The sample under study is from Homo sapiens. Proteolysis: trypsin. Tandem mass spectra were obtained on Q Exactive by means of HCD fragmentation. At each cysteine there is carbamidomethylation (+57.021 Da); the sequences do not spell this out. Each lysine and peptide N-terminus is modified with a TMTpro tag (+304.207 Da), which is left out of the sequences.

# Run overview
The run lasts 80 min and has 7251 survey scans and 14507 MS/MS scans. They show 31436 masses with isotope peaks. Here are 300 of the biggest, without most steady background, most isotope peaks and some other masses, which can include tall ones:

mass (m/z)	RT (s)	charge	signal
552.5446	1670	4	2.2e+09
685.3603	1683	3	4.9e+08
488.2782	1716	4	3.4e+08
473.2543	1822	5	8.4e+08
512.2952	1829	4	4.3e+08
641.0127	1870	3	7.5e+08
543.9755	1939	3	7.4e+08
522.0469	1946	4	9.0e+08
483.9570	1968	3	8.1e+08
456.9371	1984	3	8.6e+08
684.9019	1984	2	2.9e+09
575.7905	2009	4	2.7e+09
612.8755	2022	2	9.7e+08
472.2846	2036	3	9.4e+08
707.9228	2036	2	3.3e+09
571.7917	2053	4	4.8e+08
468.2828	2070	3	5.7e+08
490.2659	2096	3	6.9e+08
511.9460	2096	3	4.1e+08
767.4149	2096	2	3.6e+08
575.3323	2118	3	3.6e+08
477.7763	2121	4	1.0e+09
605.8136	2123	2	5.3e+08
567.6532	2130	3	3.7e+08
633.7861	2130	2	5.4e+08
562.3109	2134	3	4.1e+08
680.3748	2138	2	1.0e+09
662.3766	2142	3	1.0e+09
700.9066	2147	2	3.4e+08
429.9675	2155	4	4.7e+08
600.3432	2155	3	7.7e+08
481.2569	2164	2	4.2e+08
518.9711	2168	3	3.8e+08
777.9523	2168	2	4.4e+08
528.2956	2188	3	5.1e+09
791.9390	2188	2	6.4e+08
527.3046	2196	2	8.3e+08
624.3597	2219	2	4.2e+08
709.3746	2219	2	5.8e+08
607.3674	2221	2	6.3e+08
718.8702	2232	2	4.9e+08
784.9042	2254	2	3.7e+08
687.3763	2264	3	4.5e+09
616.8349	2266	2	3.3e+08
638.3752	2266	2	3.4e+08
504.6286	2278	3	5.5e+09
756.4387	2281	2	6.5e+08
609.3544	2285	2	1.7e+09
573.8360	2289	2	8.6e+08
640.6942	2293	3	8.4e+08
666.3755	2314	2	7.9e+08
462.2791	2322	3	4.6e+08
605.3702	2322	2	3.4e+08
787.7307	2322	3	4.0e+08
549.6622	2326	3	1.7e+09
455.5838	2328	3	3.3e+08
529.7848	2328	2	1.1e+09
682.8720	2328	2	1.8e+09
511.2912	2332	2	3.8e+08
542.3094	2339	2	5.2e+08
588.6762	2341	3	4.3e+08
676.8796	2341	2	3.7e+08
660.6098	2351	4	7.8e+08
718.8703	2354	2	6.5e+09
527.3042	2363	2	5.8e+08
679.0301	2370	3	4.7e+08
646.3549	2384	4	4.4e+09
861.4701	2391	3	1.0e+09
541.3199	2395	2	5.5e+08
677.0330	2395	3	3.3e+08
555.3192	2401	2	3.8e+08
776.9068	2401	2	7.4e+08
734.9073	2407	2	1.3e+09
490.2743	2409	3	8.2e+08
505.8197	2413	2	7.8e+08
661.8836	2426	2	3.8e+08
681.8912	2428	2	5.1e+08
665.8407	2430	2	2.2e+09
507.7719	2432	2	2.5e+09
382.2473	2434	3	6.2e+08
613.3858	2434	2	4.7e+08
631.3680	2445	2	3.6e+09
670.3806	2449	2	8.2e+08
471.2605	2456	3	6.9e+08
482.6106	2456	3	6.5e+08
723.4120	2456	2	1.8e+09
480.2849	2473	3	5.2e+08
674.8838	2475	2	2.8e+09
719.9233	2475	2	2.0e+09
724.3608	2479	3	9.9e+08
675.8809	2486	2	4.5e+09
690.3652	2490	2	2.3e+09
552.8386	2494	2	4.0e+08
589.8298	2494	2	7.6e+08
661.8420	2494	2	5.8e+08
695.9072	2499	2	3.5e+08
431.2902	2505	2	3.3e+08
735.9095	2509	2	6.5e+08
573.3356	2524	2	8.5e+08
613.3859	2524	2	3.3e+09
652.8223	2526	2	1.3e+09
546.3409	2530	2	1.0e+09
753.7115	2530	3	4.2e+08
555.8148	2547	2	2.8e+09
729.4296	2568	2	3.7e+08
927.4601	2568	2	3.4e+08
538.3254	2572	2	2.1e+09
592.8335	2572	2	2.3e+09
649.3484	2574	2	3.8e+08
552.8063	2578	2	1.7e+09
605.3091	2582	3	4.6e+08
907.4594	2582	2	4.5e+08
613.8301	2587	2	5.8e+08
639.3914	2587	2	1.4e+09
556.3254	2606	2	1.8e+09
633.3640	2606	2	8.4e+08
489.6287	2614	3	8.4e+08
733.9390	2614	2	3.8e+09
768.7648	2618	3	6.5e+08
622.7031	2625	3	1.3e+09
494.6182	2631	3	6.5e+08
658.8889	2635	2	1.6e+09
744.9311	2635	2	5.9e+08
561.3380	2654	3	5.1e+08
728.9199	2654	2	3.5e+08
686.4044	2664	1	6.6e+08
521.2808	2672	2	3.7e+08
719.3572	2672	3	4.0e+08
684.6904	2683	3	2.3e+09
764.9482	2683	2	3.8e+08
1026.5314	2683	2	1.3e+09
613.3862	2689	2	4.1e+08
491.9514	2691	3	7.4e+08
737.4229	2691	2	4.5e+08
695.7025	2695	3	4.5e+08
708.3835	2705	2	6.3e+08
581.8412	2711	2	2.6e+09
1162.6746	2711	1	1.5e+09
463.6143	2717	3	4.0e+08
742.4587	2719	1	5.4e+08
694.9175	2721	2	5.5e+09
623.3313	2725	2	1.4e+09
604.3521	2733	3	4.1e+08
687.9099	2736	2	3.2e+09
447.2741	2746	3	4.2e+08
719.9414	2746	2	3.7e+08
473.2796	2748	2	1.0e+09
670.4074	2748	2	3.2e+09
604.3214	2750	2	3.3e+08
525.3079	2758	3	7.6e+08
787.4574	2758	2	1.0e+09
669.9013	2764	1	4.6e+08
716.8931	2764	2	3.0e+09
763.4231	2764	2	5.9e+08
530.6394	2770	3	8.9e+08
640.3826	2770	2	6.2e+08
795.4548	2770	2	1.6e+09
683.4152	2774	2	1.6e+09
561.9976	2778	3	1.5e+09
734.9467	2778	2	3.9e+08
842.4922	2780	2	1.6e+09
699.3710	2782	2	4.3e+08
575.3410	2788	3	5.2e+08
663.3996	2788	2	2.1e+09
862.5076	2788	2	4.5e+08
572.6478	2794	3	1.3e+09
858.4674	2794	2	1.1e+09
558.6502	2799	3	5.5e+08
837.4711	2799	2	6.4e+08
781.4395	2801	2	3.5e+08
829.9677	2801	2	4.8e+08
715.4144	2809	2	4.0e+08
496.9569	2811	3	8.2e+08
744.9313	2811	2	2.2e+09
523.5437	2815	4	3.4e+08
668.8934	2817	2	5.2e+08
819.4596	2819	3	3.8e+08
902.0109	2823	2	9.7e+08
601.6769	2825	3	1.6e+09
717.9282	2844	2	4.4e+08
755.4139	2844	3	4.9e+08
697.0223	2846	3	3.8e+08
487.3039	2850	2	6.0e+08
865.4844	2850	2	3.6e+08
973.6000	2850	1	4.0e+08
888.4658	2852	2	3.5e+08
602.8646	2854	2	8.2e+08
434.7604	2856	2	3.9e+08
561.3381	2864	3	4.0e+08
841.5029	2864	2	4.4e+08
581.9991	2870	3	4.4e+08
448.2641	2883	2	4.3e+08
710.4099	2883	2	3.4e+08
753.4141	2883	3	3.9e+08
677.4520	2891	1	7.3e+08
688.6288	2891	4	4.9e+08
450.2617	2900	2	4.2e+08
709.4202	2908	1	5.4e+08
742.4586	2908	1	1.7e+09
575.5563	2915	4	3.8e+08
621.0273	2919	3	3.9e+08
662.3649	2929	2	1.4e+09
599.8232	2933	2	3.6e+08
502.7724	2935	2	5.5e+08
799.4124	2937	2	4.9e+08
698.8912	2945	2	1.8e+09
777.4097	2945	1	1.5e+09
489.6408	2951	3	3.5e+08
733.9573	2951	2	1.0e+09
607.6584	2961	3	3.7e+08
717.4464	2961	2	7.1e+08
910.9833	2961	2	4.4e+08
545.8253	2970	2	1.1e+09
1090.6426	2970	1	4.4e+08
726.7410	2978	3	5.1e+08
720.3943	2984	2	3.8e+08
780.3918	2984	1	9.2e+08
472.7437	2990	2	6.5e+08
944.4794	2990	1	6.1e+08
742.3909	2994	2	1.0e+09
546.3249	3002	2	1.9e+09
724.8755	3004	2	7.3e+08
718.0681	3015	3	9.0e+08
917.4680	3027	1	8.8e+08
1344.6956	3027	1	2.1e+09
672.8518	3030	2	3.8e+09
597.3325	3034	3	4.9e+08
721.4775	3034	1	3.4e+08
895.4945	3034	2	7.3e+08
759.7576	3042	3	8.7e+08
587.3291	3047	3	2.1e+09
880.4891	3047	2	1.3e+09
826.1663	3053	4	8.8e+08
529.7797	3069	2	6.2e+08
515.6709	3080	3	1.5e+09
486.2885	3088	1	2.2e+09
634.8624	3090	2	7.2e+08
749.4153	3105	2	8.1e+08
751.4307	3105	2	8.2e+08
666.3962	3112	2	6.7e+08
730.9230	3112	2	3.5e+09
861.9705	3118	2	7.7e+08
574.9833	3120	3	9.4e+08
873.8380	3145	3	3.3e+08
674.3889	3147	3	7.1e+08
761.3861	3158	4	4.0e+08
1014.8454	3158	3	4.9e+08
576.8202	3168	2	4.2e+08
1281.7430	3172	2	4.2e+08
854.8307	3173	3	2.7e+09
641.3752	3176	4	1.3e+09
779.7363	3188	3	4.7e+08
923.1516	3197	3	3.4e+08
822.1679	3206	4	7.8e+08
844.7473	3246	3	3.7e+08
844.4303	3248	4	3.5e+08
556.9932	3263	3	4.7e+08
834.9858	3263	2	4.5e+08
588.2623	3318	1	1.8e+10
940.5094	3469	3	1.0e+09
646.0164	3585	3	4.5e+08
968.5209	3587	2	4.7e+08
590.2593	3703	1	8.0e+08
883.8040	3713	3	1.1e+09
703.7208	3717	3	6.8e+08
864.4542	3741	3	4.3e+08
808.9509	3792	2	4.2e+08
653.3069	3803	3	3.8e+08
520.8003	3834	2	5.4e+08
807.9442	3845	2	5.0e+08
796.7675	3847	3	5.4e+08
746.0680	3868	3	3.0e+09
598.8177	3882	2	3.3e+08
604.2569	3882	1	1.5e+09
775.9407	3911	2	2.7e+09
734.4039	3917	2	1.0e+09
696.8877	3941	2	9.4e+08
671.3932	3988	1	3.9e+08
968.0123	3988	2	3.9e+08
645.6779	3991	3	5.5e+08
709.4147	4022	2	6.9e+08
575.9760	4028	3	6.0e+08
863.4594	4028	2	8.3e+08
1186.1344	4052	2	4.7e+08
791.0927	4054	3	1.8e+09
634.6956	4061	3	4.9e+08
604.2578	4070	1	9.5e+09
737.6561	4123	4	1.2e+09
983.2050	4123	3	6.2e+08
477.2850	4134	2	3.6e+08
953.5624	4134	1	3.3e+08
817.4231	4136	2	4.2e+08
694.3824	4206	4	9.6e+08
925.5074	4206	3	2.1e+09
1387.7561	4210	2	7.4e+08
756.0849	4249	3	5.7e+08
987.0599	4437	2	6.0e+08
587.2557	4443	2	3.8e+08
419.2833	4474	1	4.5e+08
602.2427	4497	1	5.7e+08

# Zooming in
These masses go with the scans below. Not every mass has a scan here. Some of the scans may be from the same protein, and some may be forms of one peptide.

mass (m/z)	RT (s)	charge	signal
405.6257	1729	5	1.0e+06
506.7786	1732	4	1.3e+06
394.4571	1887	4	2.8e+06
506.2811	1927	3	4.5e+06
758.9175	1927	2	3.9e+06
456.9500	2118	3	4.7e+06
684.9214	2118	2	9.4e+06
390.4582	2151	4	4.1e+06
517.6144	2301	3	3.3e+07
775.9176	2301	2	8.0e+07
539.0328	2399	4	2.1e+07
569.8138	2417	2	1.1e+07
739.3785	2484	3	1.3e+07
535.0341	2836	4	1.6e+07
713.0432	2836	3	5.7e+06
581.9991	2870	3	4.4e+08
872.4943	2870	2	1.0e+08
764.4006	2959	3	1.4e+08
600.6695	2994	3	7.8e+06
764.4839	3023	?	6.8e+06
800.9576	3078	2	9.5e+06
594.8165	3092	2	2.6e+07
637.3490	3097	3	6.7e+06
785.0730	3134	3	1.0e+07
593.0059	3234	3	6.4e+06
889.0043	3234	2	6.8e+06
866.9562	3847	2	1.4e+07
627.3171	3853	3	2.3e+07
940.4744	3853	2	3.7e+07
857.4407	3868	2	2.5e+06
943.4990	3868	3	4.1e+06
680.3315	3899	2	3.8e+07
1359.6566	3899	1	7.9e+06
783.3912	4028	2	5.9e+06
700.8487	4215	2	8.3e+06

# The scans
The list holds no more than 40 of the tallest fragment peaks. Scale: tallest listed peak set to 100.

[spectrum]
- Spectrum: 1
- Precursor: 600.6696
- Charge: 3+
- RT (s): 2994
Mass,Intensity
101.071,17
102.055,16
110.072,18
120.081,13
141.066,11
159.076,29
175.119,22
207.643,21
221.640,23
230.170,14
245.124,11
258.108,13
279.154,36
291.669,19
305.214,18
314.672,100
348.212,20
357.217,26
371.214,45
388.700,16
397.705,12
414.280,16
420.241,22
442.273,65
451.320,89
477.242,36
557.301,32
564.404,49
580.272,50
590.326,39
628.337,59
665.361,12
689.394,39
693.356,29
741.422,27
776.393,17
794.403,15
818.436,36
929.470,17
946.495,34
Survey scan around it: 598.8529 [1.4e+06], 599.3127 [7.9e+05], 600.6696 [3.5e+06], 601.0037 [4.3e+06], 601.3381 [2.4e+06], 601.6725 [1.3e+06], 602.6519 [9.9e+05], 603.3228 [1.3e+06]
Identified fragments: y1+ 175.119 | y4+ 477.242 | y5+ 590.326 | y6+ 689.394 | y7+ 818.436 | y8+ 946.495 | b1+ 442.273 | b1++ 221.640 | b2+ 557.301 | b2++ 279.154 | b3+ 628.337 | b3++ 314.672 | b4+ 741.422 | b4++ 371.214 | y2-NH3+ 245.124 | y8-NH3+ 929.470 | a1+ 414.280 | int(QE) 258.108 | Q immonium 101.071 | E immonium 102.055 | H immonium 110.072 | whole tag 305.214
Sequence: HN(+0.98)ALIQEVISQSR 0.99
Source protein: Cullin-2 (CUL2, Q13617)

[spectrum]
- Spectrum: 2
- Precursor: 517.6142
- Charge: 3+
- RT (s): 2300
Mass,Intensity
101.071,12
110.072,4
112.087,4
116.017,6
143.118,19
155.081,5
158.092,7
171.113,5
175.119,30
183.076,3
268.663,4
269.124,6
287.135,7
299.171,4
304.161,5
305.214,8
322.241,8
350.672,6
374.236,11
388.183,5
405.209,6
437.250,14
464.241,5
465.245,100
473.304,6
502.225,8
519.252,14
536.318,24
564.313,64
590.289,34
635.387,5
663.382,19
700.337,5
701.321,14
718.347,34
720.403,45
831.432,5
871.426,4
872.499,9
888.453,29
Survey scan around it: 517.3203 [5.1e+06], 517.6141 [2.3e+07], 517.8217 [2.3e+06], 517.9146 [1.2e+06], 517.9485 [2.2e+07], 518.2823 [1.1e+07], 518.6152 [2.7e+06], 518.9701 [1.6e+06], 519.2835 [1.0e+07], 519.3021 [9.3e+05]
Identified fragments: y1+ 175.119 | y2+ 304.161 | y3+ 405.209 | y4+ 519.252 | y5+ 590.289 | y6+ 718.347 | y7+ 831.432 | y8+ 888.453 | b1+ 465.245 | b2+ 564.313 | b3+ 663.382 | b4+ 720.403 | y1-NH3+ 158.092 | y2-NH3+ 287.135 | y3-NH3+ 388.183 | y4-NH3+ 502.225 | y6-H2O+ 700.337 | y6-NH3+ 701.321 | y6-H2O++ 350.672 | y8-NH3+ 871.426 | a1+ 437.250 | a2+ 536.318 | a3+ 635.387 | int(GI-CO) 143.118 | int(GI) 171.113 | int(GIQ) 299.171 | Q immonium 101.071 | R-NH3 immonium 112.087 | whole tag 305.214
Sequence: CVVGIQANTER 0.99
Source protein: Fumarate hydratase, mitochondrial (FH, P07954)

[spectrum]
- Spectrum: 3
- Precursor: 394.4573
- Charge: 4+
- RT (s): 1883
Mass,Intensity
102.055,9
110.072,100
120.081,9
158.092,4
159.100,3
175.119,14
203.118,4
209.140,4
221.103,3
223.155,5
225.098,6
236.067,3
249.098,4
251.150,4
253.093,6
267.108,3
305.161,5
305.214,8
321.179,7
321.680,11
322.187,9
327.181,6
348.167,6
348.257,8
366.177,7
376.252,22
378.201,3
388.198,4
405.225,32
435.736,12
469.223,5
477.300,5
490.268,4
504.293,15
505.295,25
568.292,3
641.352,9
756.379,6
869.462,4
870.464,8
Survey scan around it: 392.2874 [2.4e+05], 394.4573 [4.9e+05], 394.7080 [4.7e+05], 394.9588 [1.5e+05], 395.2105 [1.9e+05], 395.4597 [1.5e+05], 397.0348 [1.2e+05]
Identified fragments: y1+ 175.119 | y2+ 322.187 | y3+ 469.223 | y4+ 568.292 | b1+ 376.252 | b2+ 505.295 | b3++ 321.680 | b5+ 870.464 | b5++ 435.736 | y1-NH3+ 158.092 | y2-NH3+ 305.161 | y3-CH4SO+ 405.225 | y4-CH4SO+ 504.293 | y5-CH4SO+ 641.352 | y6-CH4SO+ 756.379 | y7-CH4SO+ 869.462 | a1+ 348.257 | a2+ 477.300 | int(HL-CO) 223.155 | int(DH-CO) 225.098 | int(EH-H2O) 249.098 | int(HL) 251.150 | int(DH) 253.093 | int(EH) 267.108 | int(HLD) 366.177 | E immonium 102.055 | H immonium 110.072 | F immonium 120.081 | whole tag 305.214
Sequence: AEHLDHVM(+15.99)FR 0.99
Source protein: Phosphoacetylglucosamine mutase (PGM3, O95394)

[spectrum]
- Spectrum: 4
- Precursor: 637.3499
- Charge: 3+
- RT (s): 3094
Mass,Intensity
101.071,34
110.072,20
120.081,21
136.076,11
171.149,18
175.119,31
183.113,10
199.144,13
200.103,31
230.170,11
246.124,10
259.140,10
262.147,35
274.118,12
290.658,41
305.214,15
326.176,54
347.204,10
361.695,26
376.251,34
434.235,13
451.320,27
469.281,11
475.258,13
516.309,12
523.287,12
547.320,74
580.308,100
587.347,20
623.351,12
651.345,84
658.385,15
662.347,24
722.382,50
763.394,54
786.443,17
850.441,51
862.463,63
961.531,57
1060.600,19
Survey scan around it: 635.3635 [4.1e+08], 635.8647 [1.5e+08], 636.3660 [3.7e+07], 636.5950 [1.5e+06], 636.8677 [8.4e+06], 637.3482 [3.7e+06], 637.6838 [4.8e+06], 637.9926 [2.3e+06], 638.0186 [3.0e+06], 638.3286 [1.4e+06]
Identified fragments: y1+ 175.119 | y3+ 347.204 | y4+ 434.235 | y5+ 547.320 | y6+ 662.347 | y7+ 763.394 | y8+ 862.463 | y9+ 961.531 | y10+ 1060.600 | b1+ 376.251 | b2+ 523.287 | b3+ 580.308 | b4+ 651.345 | b5+ 722.382 | b6+ 850.441 | y2-NH3+ 259.140 | b3-CH4SO+ 516.309 | b4-CH4SO+ 587.347 | b5-CH4SO+ 658.385 | b6-CH4SO+ 786.443 | a4+ 623.351 | int(VV-CO) 171.149 | int(VV) 199.144 | int(AQ) 200.103 | Q immonium 101.071 | whole tag 305.214
Sequence: AM(+15.99)GAAQVVVTDLSATR 0.99
Source protein: Sorbitol dehydrogenase (SORD, Q00796)

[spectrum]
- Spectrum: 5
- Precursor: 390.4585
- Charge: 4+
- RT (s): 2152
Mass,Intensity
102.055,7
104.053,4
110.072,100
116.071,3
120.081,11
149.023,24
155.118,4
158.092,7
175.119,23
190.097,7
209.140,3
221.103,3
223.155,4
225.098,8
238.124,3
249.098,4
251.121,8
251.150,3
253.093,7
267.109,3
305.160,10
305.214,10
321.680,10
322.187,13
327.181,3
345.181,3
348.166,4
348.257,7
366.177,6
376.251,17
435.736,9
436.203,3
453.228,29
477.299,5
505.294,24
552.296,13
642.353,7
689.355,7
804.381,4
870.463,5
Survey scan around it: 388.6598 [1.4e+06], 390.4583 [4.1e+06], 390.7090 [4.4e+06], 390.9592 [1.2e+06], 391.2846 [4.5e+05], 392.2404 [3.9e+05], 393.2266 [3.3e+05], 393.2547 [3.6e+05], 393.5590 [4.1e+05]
Compared with scan 3, this peptide measures about 16.00 Da lighter. The peaks in common include scan 3's b1+, b2+, b3++, b5+, b5++, y1+ and y2+. Shifted by that mass: scan 3's y3+ to 453.228, y4+ to 552.296.
Identified fragments: y1+ 175.119 | y2+ 322.187 | y3+ 453.228 | y4+ 552.296 | y5+ 689.355 | y5++ 345.181 | y6+ 804.381 | b1+ 376.251 | b2+ 505.294 | b3+ 642.353 | b3++ 321.680 | b5+ 870.463 | b5++ 435.736 | y1-NH3+ 158.092 | y2-NH3+ 305.160 | y3-NH3+ 436.203 | a1+ 348.257 | a2+ 477.299 | int(HL-CO) 223.155 | int(DH-CO) 225.098 | int(EH-H2O) 249.098 | int(HL) 251.150 | int(DH) 253.093 | int(EH) 267.109 | int(HLD) 366.177 | E immonium 102.055 | M immonium 104.053 | H immonium 110.072 | F immonium 120.081 | whole tag 305.214
Sequence: AEHLDHVMFR 0.99
Source protein: Phosphoacetylglucosamine mutase (PGM3, O95394)

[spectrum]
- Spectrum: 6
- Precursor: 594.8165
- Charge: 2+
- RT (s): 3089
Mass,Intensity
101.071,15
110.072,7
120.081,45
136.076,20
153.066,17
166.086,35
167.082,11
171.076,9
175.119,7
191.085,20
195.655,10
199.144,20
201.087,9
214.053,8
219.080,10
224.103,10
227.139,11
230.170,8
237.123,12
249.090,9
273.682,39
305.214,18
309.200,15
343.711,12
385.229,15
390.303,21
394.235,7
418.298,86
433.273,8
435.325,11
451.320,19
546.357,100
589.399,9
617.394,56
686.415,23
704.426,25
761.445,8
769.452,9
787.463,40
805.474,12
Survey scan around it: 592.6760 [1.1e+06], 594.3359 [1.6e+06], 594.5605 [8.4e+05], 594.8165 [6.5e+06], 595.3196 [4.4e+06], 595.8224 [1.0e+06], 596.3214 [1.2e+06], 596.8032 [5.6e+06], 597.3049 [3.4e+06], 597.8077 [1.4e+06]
Identified fragments: y1+ 166.086 | y2+ 237.123 | b1+ 418.298 | b2+ 546.357 | b3+ 617.394 | b4+ 704.426 | b5+ 805.474 | b4-H2O+ 686.415 | b5-H2O+ 787.463 | a1+ 390.303 | a3+ 589.399 | int(M(+15.99)A-CO) 191.085 | int(M(+15.99)A) 219.080 | int(TM(+15.99)) 249.090 | Q immonium 101.071 | F immonium 120.081 | whole tag 305.214
Sequence: IQASTM(+15.99)AF 0.99
Source protein: Transgelin-2 (TAGLN2, P37802)

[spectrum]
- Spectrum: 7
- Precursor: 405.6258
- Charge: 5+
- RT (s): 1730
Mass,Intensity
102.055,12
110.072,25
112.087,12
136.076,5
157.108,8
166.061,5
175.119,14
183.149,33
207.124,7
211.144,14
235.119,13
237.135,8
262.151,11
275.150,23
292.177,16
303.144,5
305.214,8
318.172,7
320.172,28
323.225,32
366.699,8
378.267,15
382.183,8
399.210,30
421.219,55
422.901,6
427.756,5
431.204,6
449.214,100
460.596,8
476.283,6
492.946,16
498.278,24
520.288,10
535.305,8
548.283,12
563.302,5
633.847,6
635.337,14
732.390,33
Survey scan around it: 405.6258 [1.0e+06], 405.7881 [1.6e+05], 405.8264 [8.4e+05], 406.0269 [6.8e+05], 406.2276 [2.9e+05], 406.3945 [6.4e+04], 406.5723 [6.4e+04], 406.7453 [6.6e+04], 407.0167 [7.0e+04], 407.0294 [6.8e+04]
Identified fragments: y1+ 175.119 | y2+ 262.151 | y3+ 399.210 | y4+ 498.278 | y5+ 635.337 | y5++ 318.172 | y6+ 732.390 | y6++ 366.699 | y1-H2O+ 157.108 | y3-NH3+ 382.183 | E immonium 102.055 | H immonium 110.072 | R-NH3 immonium 112.087 | Y immonium 136.076 | whole tag 305.214
Sequence: RYEVPLETPHVHSR 0.90
Source protein: Lysosomal alpha-glucosidase (GAA, P10253)

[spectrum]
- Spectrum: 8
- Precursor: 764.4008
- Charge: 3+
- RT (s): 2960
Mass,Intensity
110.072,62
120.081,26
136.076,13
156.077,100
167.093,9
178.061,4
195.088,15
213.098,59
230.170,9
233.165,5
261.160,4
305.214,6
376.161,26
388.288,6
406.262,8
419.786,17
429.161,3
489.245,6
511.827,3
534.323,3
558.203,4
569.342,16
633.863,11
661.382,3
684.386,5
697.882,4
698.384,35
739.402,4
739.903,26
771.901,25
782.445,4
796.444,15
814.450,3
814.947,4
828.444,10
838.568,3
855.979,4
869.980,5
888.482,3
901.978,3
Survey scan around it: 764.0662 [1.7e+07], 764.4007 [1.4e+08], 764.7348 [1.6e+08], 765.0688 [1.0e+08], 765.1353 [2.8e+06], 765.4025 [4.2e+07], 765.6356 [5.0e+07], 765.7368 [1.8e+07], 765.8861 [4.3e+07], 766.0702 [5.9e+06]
Identified fragments: y1+ 156.077 | y2+ 213.098 | y3+ 376.161 | y4+ 489.245 | b1+ 406.262 | b2+ 838.568 | b2++ 419.786 | b4++ 511.827 | b5++ 569.342 | b6++ 633.863 | b7++ 698.384 | b8++ 771.901 | b9++ 828.444 | b10++ 901.978 | y2-H2O+ 195.088 | int(LF-CO) 233.165 | int(LF) 261.160 | int(PSDE) 429.161 | int(PSDEE) 558.203 | H immonium 110.072 | F immonium 120.081 | Y immonium 136.076 | whole tag 305.214
Sequence: TKPSDEEM(+15.99)LFIYGH 0.99
Source protein: Acyl-CoA-binding protein (DBI, P07108)

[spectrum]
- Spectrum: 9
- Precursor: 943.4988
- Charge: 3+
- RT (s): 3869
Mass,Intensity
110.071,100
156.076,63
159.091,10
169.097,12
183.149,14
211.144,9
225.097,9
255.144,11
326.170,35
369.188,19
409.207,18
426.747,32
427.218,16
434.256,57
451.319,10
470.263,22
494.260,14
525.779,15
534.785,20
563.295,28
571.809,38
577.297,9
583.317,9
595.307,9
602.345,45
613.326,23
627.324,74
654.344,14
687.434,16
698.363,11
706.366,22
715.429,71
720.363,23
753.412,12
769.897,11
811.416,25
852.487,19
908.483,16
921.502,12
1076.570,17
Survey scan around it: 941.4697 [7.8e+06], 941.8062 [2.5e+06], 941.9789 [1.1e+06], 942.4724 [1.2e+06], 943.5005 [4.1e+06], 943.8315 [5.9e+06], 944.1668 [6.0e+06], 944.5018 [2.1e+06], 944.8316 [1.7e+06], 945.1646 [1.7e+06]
Identified fragments: y1+ 156.076 | y2+ 255.144 | y3+ 369.188 | y5+ 583.317 | y8+ 908.483 | y10+ 1076.570 | b1+ 434.256 | b3+ 602.345 | b4+ 715.429 | b5+ 852.487 | b5++ 426.747 | b6++ 470.263 | b7++ 534.785 | b8++ 563.295 | b9++ 627.324 | b10++ 720.363 | b11++ 769.897 | b6-H2O+ 921.502 | b7-H2O++ 525.779 | a4+ 687.434 | int(PA) 169.097 | int(LP-CO) 183.149 | int(LP) 211.144 | int(HS) 225.097 | int(PLD) 326.170 | int(PLDT) 427.218 | int(PAPLD) 494.260 | int(PAPLDT) 595.307 | int(PLDTIN) 654.344 | H immonium 110.071 | W immonium 159.091
Sequence: EPAIHSEGQWVTLPAPLDTINVH 0.99
Source protein: Lysosomal alpha-glucosidase (GAA, P10253)

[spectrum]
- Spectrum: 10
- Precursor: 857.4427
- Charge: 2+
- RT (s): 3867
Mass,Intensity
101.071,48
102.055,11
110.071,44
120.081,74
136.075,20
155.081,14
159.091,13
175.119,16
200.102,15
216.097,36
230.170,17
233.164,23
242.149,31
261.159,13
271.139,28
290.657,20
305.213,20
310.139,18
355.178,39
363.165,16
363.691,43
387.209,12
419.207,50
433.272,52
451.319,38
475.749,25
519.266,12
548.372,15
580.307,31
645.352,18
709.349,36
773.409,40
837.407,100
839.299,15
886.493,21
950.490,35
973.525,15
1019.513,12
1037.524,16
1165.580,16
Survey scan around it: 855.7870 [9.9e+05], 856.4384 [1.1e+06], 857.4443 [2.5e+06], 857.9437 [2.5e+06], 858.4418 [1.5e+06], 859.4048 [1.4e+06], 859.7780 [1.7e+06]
Identified fragments: b1+ 433.272 | b2+ 580.307 | b3+ 709.349 | b4+ 837.407 | b5+ 950.490 | b6+ 1037.524 | b7+ 1165.580 | y3-H2O+ 271.139 | b3-CH4SO+ 645.352 | b4-CH4SO+ 773.409 | b5-CH4SO+ 886.493 | b6-CH4SO+ 973.525 | b6-H2O+ 1019.513 | int(SQF) 363.165 | Q immonium 101.071 | E immonium 102.055 | F immonium 120.081 | whole tag 305.213
Sequence: QM(+15.99)EQISQFLQAA 0.99
Source protein: Transgelin-2 (TAGLN2, P37802)

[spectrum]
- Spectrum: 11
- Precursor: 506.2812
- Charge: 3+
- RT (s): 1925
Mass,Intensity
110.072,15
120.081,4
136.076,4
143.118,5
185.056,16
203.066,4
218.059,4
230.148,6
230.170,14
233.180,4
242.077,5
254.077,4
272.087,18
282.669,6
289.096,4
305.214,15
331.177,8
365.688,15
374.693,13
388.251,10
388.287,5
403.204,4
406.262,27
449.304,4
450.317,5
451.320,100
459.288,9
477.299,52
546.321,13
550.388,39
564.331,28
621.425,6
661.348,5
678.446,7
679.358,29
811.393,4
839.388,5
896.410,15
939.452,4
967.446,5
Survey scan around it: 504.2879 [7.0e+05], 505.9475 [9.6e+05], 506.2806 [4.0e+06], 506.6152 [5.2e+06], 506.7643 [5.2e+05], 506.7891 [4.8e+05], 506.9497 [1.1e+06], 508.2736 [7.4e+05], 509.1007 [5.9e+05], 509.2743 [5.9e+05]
Identified fragments: y1+ 451.320 | y2+ 550.388 | y3+ 621.425 | y4+ 678.446 | b1+ 406.262 | b2+ 477.299 | b3+ 564.331 | b4+ 679.358 | b5+ 839.388 | b6+ 896.410 | b7+ 967.446 | b2-H2O+ 459.288 | b3-H2O+ 546.321 | b4-H2O+ 661.348 | a2+ 449.304 | a5+ 811.393 | a7+ 939.452 | int(SD-H2O) 185.056 | int(SD) 203.066 | int(CG) 218.059 | int(CGA) 289.096 | whole tag 305.214
Sequence: TASDCGAVK 0.99
Source protein: Prosaposin (PSAP, P07602)

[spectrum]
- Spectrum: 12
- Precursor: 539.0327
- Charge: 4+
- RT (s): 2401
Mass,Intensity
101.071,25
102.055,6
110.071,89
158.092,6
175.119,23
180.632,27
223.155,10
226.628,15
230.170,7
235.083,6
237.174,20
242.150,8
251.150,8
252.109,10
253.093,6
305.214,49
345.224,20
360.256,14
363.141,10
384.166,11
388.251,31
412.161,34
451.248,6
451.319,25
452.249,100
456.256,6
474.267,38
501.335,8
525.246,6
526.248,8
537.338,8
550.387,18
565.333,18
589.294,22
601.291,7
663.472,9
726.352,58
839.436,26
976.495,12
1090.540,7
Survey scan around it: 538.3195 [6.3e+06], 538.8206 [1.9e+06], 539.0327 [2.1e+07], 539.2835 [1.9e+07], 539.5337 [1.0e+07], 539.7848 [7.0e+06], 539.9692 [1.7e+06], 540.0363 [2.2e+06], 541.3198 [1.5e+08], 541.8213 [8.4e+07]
Identified fragments: y1+ 175.119 | y3+ 345.224 | y4+ 474.267 | y5+ 589.294 | y6+ 726.352 | y7+ 839.436 | y8+ 976.495 | y9+ 1090.540 | b1+ 452.249 | b2+ 565.333 | y1-NH3+ 158.092 | y4-H2O+ 456.256 | y10-NH3++ 601.291 | b2-CH4SO+ 501.335 | a2+ 537.338 | int(HI-CO) 223.155 | int(IQ) 242.150 | int(HI) 251.150 | int(NH) 252.109 | int(HD) 253.093 | Q immonium 101.071 | E immonium 102.055 | H immonium 110.071 | whole tag 305.214
Sequence: M(+15.99)IQELQNHIHDEGLR 0.99
Source protein: Cullin-2 (CUL2, Q13617)

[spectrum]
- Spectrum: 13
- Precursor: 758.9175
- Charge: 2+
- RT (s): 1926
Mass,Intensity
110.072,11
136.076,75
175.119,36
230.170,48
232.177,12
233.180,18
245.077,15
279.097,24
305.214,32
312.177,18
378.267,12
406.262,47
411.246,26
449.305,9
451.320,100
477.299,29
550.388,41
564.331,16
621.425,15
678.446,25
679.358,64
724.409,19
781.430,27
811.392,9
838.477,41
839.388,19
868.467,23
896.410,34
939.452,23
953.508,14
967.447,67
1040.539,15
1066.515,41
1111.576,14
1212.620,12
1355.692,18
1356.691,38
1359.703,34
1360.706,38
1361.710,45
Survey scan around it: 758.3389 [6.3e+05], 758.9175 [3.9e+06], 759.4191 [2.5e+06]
The same neutral mass as scan 11, in a different charge state and at about the same time. The peaks in common include that scan's b4+, b5+, b6+, b7+, y1+, y2+, y3+ and y4+.
Identified fragments: y1+ 451.320 | y2+ 550.388 | y3+ 621.425 | y4+ 678.446 | y5+ 838.477 | y6+ 953.508 | y7+ 1040.539 | y8+ 1111.576 | b1+ 406.262 | b2+ 477.299 | b3+ 564.331 | b4+ 679.358 | b5+ 839.388 | b6+ 896.410 | b7+ 967.447 | b8+ 1066.515 | a1+ 378.267 | a2+ 449.305 | a5+ 811.392 | a7+ 939.452 | whole tag 305.214
Sequence: TASDCGAVK 0.99
Source protein: Prosaposin (PSAP, P07602)

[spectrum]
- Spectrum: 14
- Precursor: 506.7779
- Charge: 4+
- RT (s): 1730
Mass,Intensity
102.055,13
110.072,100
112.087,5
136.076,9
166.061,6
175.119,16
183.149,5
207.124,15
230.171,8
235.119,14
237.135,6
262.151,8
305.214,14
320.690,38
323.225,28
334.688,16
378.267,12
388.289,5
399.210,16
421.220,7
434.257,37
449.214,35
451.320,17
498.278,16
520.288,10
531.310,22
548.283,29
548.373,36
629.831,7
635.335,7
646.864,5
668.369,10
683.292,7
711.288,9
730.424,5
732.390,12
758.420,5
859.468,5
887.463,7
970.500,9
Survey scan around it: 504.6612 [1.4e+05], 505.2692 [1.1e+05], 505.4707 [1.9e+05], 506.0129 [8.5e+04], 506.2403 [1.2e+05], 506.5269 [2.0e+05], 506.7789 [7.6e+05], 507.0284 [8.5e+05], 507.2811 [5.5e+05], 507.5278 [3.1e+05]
The same neutral mass as scan 7, at another charge and at about the same time. Shared peaks include that scan's y1+, y2+, y3+, y4+, y5+ and y6+.
Identified fragments: y1+ 175.119 | y2+ 262.151 | y3+ 399.210 | y4+ 498.278 | y5+ 635.335 | y6+ 732.390 | b8++ 646.864 | E immonium 102.055 | H immonium 110.072 | R-NH3 immonium 112.087 | Y immonium 136.076 | whole tag 305.214
Sequence: RYEVPLETPHVHSR 0.90
Source protein: Lysosomal alpha-glucosidase (GAA, P10253)

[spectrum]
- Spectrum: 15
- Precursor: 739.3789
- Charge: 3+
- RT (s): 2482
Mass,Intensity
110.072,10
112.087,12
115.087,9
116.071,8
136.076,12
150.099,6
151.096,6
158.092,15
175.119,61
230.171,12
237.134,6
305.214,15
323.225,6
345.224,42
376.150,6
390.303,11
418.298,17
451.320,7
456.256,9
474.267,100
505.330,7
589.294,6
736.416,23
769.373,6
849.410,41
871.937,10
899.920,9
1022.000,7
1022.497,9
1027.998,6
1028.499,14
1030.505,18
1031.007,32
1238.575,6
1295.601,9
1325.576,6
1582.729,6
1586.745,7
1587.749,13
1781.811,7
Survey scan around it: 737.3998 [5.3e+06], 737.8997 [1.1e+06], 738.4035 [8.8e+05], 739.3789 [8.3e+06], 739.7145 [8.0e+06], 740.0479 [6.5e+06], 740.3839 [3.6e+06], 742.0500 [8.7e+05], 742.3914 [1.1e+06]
Identified fragments: y1+ 175.119 | y3+ 345.224 | y4+ 474.267 | y5+ 589.294 | y7+ 849.410 | y14++ 769.373 | y17++ 899.920 | b1+ 418.298 | b2+ 505.330 | b5+ 736.416 | b14++ 871.937 | y1-NH3+ 158.092 | y4-H2O+ 456.256 | y10-NH3+ 1238.575 | y11-NH3+ 1295.601 | y17-NH3+ 1781.811 | a1+ 390.303 | int(PYD) 376.150 | R-NH3 immonium 112.087 | Y immonium 136.076 | whole tag 305.214
Sequence: ISSSGPAGSYRPYDEGLR 0.99
Source protein: Lysosomal alpha-glucosidase (GAA, P10253)

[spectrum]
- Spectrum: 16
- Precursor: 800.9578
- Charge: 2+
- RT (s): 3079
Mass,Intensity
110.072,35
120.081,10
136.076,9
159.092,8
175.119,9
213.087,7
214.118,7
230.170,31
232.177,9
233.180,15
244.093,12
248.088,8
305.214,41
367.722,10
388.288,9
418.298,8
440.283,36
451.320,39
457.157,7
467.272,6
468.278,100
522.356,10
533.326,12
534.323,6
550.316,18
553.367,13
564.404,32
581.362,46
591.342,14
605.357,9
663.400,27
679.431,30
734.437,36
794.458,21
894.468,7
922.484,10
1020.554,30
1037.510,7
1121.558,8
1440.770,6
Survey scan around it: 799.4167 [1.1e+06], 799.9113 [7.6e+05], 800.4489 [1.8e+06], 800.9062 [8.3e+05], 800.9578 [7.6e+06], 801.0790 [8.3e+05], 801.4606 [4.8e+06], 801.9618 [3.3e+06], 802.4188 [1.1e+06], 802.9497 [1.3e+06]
Identified fragments: y1+ 451.320 | y2+ 564.404 | y3+ 679.431 | y4+ 794.458 | y6+ 1020.554 | b1+ 468.278 | b2+ 581.362 | b5+ 922.484 | b6+ 1037.510 | a1+ 440.283 | a2+ 553.367 | int(PEN(+0.98)D) 457.157 | Y immonium 136.076 | whole tag 305.214
Sequence: YLPEN(+0.98)DLK 0.99
Source protein: Serine/threonine-protein phosphatase 6 catalytic subunit (PPP6C, O00743)

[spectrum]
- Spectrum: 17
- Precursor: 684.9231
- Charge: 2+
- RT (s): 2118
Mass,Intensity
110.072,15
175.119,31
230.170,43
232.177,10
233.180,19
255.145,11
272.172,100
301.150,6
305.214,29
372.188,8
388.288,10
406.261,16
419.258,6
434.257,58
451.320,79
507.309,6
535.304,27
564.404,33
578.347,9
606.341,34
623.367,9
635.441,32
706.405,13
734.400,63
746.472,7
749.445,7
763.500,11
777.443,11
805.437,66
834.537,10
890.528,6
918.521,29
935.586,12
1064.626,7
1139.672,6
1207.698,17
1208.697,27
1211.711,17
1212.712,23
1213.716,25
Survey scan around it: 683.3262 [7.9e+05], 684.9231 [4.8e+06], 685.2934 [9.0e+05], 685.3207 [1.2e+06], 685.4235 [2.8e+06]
Identified fragments: y1+ 451.320 | y2+ 564.404 | y3+ 635.441 | y4+ 763.500 | y5+ 834.537 | y6+ 935.586 | b1+ 434.257 | b2+ 535.304 | b3+ 606.341 | b4+ 734.400 | b5+ 805.437 | b6+ 918.521 | y4-NH3+ 746.472 | a1+ 406.261 | a2+ 507.309 | a3+ 578.347 | a4+ 706.405 | a5+ 777.443 | a6+ 890.528 | int(TAQ) 301.150 | int(TAQA) 372.188 | whole tag 305.214
Sequence: ETAQALK 0.90 or ETAQAIK 0.05
I/L variants: identical fragment masses.
Source protein: Talin-2 (TLN2, Q9Y4G6) (or a close relative)

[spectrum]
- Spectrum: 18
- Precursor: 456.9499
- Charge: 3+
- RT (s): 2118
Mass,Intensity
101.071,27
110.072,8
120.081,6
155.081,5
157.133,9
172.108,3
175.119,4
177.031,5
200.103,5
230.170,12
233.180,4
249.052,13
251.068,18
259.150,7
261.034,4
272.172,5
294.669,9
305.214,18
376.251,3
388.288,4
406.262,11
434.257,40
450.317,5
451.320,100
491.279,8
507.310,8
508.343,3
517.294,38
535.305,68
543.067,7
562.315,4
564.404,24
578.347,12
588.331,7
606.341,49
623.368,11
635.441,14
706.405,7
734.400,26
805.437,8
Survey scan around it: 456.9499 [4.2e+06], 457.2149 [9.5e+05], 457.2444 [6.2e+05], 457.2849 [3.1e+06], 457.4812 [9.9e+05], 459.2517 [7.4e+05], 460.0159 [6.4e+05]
The same neutral mass as scan 17, in a different charge state and at about the same time. The peaks in common include scan 17's b1+, b2+, b3+, b4+, b5+, y1+, y2+ and y3+.
Identified fragments: y1+ 451.320 | y2+ 564.404 | y3+ 635.441 | b1+ 434.257 | b2+ 535.305 | b3+ 606.341 | b4+ 734.400 | b5+ 805.437 | b2-H2O+ 517.294 | b3-H2O+ 588.331 | a1+ 406.262 | a2+ 507.310 | a3+ 578.347 | a4+ 706.405 | int(AQ-CO) 172.108 | int(AQ) 200.103 | Q immonium 101.071 | whole tag 305.214
Sequence: ETAQALK 0.90 or ETAQAIK 0.05
I/L variants: identical fragment masses.
Source protein: Talin-2 (TLN2, Q9Y4G6) (or a close relative)

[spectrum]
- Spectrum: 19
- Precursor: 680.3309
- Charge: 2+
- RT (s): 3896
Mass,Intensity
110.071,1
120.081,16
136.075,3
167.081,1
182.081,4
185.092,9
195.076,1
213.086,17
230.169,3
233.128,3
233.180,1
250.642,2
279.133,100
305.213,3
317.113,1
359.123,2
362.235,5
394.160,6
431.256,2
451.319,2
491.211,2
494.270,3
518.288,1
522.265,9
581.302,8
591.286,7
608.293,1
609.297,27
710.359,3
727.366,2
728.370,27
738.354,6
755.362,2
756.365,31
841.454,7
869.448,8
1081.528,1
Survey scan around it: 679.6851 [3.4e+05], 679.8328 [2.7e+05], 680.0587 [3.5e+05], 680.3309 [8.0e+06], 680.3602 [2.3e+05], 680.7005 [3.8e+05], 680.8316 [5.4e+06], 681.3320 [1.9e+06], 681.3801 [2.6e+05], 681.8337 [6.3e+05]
Identified fragments: y1+ 182.081 | y2+ 279.133 | y3+ 394.160 | y4+ 491.211 | b1+ 362.235 | b2+ 522.265 | b3+ 609.297 | b4+ 756.365 | b5+ 869.448 | b7+ 1081.528 | b3-H2O+ 591.286 | b4-H2O+ 738.354 | a2+ 494.270 | a3+ 581.302 | a4+ 728.370 | a5+ 841.454 | int(PD-CO) 185.092 | int(PD) 213.086 | F immonium 120.081 | Y immonium 136.075 | whole tag 305.213
Sequence: GCSFLPDPY 0.99
Source protein: Prosaposin (PSAP, P07602)

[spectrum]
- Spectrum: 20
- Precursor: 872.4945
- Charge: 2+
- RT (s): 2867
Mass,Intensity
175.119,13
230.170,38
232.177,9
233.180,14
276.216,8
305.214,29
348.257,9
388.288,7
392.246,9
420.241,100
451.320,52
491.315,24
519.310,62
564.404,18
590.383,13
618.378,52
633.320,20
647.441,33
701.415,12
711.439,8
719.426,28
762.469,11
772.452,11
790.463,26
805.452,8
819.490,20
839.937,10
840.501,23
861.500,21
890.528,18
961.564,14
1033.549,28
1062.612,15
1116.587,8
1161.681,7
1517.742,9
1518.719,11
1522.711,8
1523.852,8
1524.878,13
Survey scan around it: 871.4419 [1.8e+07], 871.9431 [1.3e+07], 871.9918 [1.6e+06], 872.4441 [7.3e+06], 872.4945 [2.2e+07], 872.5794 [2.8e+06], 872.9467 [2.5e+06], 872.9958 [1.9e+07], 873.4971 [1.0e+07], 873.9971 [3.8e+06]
Identified fragments: y1+ 451.320 | y2+ 564.404 | y3+ 711.439 | b1+ 420.241 | b2+ 519.310 | b3+ 618.378 | b4+ 719.426 | b5+ 790.463 | b6+ 861.500 | b8+ 1033.549 | y3-CH4SO+ 647.441 | y5-CH4SO+ 819.490 | y6-CH4SO+ 890.528 | y7-CH4SO+ 961.564 | y8-CH4SO+ 1062.612 | y9-CH4SO+ 1161.681 | b4-H2O+ 701.415 | b5-H2O+ 772.452 | b9-CH4SO+ 1116.587 | a1+ 392.246 | a2+ 491.315 | a3+ 590.383 | a5+ 762.469 | parent-CH4SO++ 840.501 | whole tag 305.214
Sequence: DVVTAAGDM(+15.99)LK 0.99
Source protein: Prosaposin (PSAP, P07602)

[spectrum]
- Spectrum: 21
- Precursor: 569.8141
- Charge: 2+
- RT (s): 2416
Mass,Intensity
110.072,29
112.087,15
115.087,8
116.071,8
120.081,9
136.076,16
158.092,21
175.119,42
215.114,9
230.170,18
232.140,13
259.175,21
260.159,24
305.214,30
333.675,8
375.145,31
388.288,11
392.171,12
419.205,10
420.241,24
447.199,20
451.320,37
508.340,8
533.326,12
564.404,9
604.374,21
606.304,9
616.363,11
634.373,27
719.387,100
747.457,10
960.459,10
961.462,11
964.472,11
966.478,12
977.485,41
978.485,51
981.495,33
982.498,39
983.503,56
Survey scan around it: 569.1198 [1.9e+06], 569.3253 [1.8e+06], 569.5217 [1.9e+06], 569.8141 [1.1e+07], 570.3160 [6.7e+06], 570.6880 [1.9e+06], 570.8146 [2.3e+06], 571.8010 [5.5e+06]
Identified fragments: y1+ 175.119 | y2+ 232.140 | y3+ 392.171 | y5+ 606.304 | y6+ 719.387 | b1+ 420.241 | b2+ 533.326 | b3+ 634.373 | b4+ 747.457 | y1-NH3+ 158.092 | y2-NH3+ 215.114 | y3-NH3+ 375.145 | b3-H2O+ 616.363 | R-NH3 immonium 112.087 | whole tag 305.214
Sequence: DLTLCGR 0.99
Source protein: Pantothenate kinase 2, mitochondrial (PANK2, Q9BZ23)

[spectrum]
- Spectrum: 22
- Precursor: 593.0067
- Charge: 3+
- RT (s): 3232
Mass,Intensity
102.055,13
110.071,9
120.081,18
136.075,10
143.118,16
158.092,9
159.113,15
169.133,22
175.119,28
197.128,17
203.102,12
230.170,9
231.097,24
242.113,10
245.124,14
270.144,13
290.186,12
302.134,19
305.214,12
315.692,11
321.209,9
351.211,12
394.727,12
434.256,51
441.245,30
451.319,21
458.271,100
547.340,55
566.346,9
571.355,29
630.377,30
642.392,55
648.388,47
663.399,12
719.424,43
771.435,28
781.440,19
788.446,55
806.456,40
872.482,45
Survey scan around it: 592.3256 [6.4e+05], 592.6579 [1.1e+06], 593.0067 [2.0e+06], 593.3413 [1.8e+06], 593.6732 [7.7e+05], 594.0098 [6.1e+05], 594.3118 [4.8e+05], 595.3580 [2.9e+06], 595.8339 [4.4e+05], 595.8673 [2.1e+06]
Identified fragments: y1+ 175.119 | y4+ 458.271 | y5+ 571.355 | y6+ 642.392 | y7+ 771.435 | y8+ 872.482 | b1+ 434.256 | b2+ 547.340 | b3+ 648.388 | b4+ 719.424 | b5+ 806.456 | y1-NH3+ 158.092 | y2-NH3+ 245.124 | y4-NH3+ 441.245 | b3-H2O+ 630.377 | b5-H2O+ 788.446 | int(PV-CO) 169.133 | int(PV) 197.128 | int(TE-CO) 203.102 | int(TE) 231.097 | int(TEA) 302.134 | E immonium 102.055 | whole tag 305.214
Sequence: ELTASVTEAIPVSR 0.99
Source protein: Protein PRRC2A (PRRC2A, P48634)

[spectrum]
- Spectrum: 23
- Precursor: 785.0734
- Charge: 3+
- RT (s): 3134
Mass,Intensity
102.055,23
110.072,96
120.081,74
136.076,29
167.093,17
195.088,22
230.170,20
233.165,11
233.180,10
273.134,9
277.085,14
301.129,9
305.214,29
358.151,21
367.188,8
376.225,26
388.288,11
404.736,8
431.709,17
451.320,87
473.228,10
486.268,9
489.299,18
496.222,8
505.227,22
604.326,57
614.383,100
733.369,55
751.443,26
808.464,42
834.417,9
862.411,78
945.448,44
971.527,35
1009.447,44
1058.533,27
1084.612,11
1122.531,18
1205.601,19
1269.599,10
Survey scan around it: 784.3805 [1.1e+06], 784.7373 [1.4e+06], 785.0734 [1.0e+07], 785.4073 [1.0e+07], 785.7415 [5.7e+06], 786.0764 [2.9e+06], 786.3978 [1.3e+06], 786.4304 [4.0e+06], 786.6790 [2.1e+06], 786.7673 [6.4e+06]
Identified fragments: y1+ 451.320 | y2+ 614.383 | y3+ 751.443 | y3++ 376.225 | y4+ 808.464 | y4++ 404.736 | y5+ 971.527 | y5++ 486.268 | y6+ 1084.612 | b2+ 489.299 | b3+ 604.326 | b4+ 733.369 | b5+ 862.411 | b6+ 1009.447 | b7+ 1122.531 | b8+ 1269.599 | b6-CH4SO+ 945.448 | b7-CH4SO+ 1058.533 | b8-CH4SO+ 1205.601 | a5+ 834.417 | int(GH-CO) 167.093 | int(GH) 195.088 | int(HY-CO) 273.134 | int(EM(+15.99)) 277.085 | int(HY) 301.129 | int(YGH) 358.151 | E immonium 102.055 | H immonium 110.072 | F immonium 120.081 | Y immonium 136.076 | whole tag 305.214
Sequence: PSDEEM(+15.99)LFIYGHYK 0.99
Source protein: Acyl-CoA-binding protein (DBI, P07108)

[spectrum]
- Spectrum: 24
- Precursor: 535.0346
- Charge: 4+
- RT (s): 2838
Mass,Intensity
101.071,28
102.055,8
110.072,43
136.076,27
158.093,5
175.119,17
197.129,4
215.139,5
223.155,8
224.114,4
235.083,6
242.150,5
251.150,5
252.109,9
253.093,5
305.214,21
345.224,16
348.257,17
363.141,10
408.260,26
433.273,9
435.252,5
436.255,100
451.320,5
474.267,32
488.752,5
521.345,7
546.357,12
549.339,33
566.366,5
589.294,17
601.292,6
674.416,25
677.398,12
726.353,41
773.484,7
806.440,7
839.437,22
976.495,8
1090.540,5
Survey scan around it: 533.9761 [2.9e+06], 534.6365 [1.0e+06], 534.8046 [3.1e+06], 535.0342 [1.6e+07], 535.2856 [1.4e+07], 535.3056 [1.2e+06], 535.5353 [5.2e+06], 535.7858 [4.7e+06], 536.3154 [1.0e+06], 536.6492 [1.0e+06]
Against scan 12, this peptide measures about 15.99 Da lighter. Recurring here: scan 12's y1+, y3+, y4+, y5+, y6+, y7+, y8+ and y9+. Shifted by that mass: that scan's b1+ to 436.255, b2+ to 549.339.
Identified fragments: y1+ 175.119 | y3+ 345.224 | y4+ 474.267 | y5+ 589.294 | y6+ 726.353 | y7+ 839.437 | y8+ 976.495 | y8++ 488.752 | y9+ 1090.540 | b1+ 436.255 | b2+ 549.339 | b3+ 677.398 | b4+ 806.440 | y1-NH3+ 158.093 | y10-NH3++ 601.292 | a1+ 408.260 | a2+ 521.345 | int(HI-CO) 223.155 | int(NH-CO) 224.114 | int(IQ) 242.150 | int(HI) 251.150 | int(NH) 252.109 | int(HD) 253.093 | Q immonium 101.071 | E immonium 102.055 | H immonium 110.072 | whole tag 305.214
Sequence: MIQELQNHIHDEGLR 0.99
Source protein: Cullin-2 (CUL2, Q13617)

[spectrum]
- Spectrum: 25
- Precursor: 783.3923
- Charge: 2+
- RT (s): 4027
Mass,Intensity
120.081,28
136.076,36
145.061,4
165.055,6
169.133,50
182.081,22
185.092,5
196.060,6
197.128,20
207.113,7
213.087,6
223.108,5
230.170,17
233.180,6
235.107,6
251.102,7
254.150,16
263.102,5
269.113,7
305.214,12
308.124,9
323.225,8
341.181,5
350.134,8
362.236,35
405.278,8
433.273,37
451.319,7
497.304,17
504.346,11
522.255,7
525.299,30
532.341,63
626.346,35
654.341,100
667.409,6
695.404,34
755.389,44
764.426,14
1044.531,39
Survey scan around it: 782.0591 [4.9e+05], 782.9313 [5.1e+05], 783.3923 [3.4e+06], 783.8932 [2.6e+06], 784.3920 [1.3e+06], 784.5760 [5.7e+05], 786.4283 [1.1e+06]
Identified fragments: y1+ 182.081 | y2+ 269.113 | y5+ 522.255 | b1+ 362.236 | b2+ 433.273 | b3+ 532.341 | b4+ 695.404 | b7+ 1044.531 | y2-H2O+ 251.102 | y3-H2O+ 308.124 | b5-H2O+ 764.426 | a2+ 405.278 | a3+ 504.346 | a4+ 667.409 | int(GS) 145.061 | int(PV-CO) 169.133 | int(DP-CO) 185.092 | int(PV) 197.128 | int(SF-CO) 207.113 | int(DP) 213.087 | int(SF) 235.107 | int(PVG) 254.150 | int(FD) 263.102 | int(PVGS) 341.181 | int(SFD) 350.134 | F immonium 120.081 | Y immonium 136.076 | whole tag 305.214
Sequence: GAVYSFDPVGSY 0.99
Source protein: Proteasome subunit beta type-1 (PSMB1, P20618)

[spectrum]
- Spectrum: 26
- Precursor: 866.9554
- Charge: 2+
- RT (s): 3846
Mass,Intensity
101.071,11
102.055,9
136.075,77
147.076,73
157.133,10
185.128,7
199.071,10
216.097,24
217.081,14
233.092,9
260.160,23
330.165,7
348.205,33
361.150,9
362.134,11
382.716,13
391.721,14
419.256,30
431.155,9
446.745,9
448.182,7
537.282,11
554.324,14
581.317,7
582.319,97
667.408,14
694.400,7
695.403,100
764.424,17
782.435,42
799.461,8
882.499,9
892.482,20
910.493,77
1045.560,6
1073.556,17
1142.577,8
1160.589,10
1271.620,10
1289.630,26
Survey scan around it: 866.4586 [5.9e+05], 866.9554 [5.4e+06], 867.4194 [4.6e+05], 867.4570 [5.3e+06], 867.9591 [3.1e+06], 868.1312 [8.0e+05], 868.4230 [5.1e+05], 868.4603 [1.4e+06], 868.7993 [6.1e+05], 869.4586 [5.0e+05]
Identified fragments: y1+ 147.076 | y2+ 260.160 | b1+ 419.256 | b2+ 582.319 | b3+ 695.403 | b4+ 782.435 | b5+ 910.493 | b6+ 1073.556 | b7+ 1160.589 | b8+ 1289.630 | b4-H2O+ 764.424 | b5-H2O+ 892.482 | b7-H2O+ 1142.577 | b8-H2O+ 1271.620 | a2+ 554.324 | a3+ 667.408 | a5+ 882.499 | a6+ 1045.560 | int(IA-CO) 157.133 | int(IA) 185.128 | int(SE-H2O) 199.071 | int(SQ) 216.097 | int(SE) 217.081 | int(SEI) 330.165 | Q immonium 101.071 | E immonium 102.055 | Y immonium 136.075
Sequence: NYISQYSEIAIQ 0.99
Source protein: Prosaposin (PSAP, P07602)

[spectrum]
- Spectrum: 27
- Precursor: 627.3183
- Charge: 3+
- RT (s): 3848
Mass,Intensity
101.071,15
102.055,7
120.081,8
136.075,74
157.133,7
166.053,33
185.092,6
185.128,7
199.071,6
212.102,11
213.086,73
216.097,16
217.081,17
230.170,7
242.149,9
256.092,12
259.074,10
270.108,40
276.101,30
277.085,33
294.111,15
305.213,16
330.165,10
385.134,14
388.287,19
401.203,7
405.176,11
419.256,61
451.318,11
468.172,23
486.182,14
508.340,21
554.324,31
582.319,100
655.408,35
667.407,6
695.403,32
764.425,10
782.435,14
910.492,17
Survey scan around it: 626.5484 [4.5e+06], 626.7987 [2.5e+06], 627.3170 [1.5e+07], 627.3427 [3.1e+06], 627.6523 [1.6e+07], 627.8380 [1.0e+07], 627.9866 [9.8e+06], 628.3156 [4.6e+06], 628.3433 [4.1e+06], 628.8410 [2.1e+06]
Relative to scan 26, the neutral mass is about 147.04 Da heavier. Recurring here: that scan's b1+, b2+, b3+, b4+ and b5+. Moved by the same mass: scan 26's y1+ to 294.111 (y2+ here).
Identified fragments: y1+ 166.053 | y2+ 294.111 | b1+ 419.256 | b2+ 582.319 | b3+ 695.403 | b4+ 782.435 | b5+ 910.492 | y2-H2O+ 276.101 | y2-NH3+ 277.085 | b4-H2O+ 764.425 | a2+ 554.324 | a3+ 667.407 | int(IA-CO) 157.133 | int(IA) 185.128 | int(SE-H2O) 199.071 | int(SQ) 216.097 | int(SE) 217.081 | int(IQ) 242.149 | int(SEI) 330.165 | int(SEIA) 401.203 | Q immonium 101.071 | E immonium 102.055 | Y immonium 136.075 | whole tag 305.213
Sequence: NYISQYSEIAIQM(+15.99) 0.99
Source protein: Prosaposin (PSAP, P07602)

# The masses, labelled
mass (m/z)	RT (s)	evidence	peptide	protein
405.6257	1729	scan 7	RYEVPLETPHVHSR	GAA
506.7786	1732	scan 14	RYEVPLETPHVHSR	GAA
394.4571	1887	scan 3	AEHLDHVM(+15.99)FR	PGM3
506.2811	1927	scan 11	TASDCGAVK	PSAP
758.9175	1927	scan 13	TASDCGAVK	PSAP
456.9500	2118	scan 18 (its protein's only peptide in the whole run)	ETAQALK	TLN2 (or a close relative) (rests on one peptide)
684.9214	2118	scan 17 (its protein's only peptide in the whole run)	ETAQALK	TLN2 (or a close relative) (rests on one peptide)
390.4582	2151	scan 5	AEHLDHVMFR	PGM3
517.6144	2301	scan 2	CVVGIQANTER	FH
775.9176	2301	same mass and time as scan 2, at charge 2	CVVGIQANTER	FH
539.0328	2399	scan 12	M(+15.99)IQELQNHIHDEGLR	CUL2
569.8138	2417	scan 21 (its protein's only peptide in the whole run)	DLTLCGR	PANK2 (rests on one peptide)
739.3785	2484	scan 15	ISSSGPAGSYRPYDEGLR	GAA
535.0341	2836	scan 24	MIQELQNHIHDEGLR	CUL2
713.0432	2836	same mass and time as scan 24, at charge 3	MIQELQNHIHDEGLR	CUL2
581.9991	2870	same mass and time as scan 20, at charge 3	DVVTAAGDM(+15.99)LK	PSAP
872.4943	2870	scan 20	DVVTAAGDM(+15.99)LK	PSAP
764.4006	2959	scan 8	TKPSDEEM(+15.99)LFIYGH	DBI
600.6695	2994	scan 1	HN(+0.98)ALIQEVISQSR	CUL2
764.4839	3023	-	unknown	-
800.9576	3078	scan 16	YLPEN(+0.98)DLK	PPP6C
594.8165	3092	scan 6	IQASTM(+15.99)AF	TAGLN2
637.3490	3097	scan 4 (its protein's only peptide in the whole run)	AM(+15.99)GAAQVVVTDLSATR	SORD (rests on one peptide)
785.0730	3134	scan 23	PSDEEM(+15.99)LFIYGHYK	DBI
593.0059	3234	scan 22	ELTASVTEAIPVSR	PRRC2A
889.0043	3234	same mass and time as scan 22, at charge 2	ELTASVTEAIPVSR	PRRC2A
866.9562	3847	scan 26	NYISQYSEIAIQ	PSAP
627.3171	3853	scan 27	NYISQYSEIAIQM(+15.99)	PSAP
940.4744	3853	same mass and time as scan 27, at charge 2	NYISQYSEIAIQM(+15.99)	PSAP
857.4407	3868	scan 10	QM(+15.99)EQISQFLQAA	TAGLN2
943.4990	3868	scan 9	EPAIHSEGQWVTLPAPLDTINVH	GAA
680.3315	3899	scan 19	GCSFLPDPY	PSAP
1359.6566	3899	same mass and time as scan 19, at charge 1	GCSFLPDPY	PSAP
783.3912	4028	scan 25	GAVYSFDPVGSY	PSMB1
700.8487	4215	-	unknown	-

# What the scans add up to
- Scans 1, 12 and 24: 2 peptides of Cullin-2 (CUL2, Q13617). These scans cover residues 311-325 and 696-708 of its 745 residues.
- Scans 6 and 10: 2 peptides of Transgelin-2 (TAGLN2, P37802). These scans cover residues 80-87 and 89-100 of its 199 residues.
- Scans 7, 9, 14 and 15: 3 peptides of Lysosomal alpha-glucosidase (GAA, P10253). These scans cover residues 190-203, 446-463 and 795-817 of its 952 residues.
- Scans 8 and 23: 2 peptides of Acyl-CoA-binding protein (DBI, P07108). These scans cover residues 18-33 of its 87 residues.
- Scans 11, 13, 19, 20, 26 and 27: 5 peptides of Prosaposin (PSAP, P07602). These scans cover residues 38-46, 68-78, 243-255 and 439-447 of its 524 residues.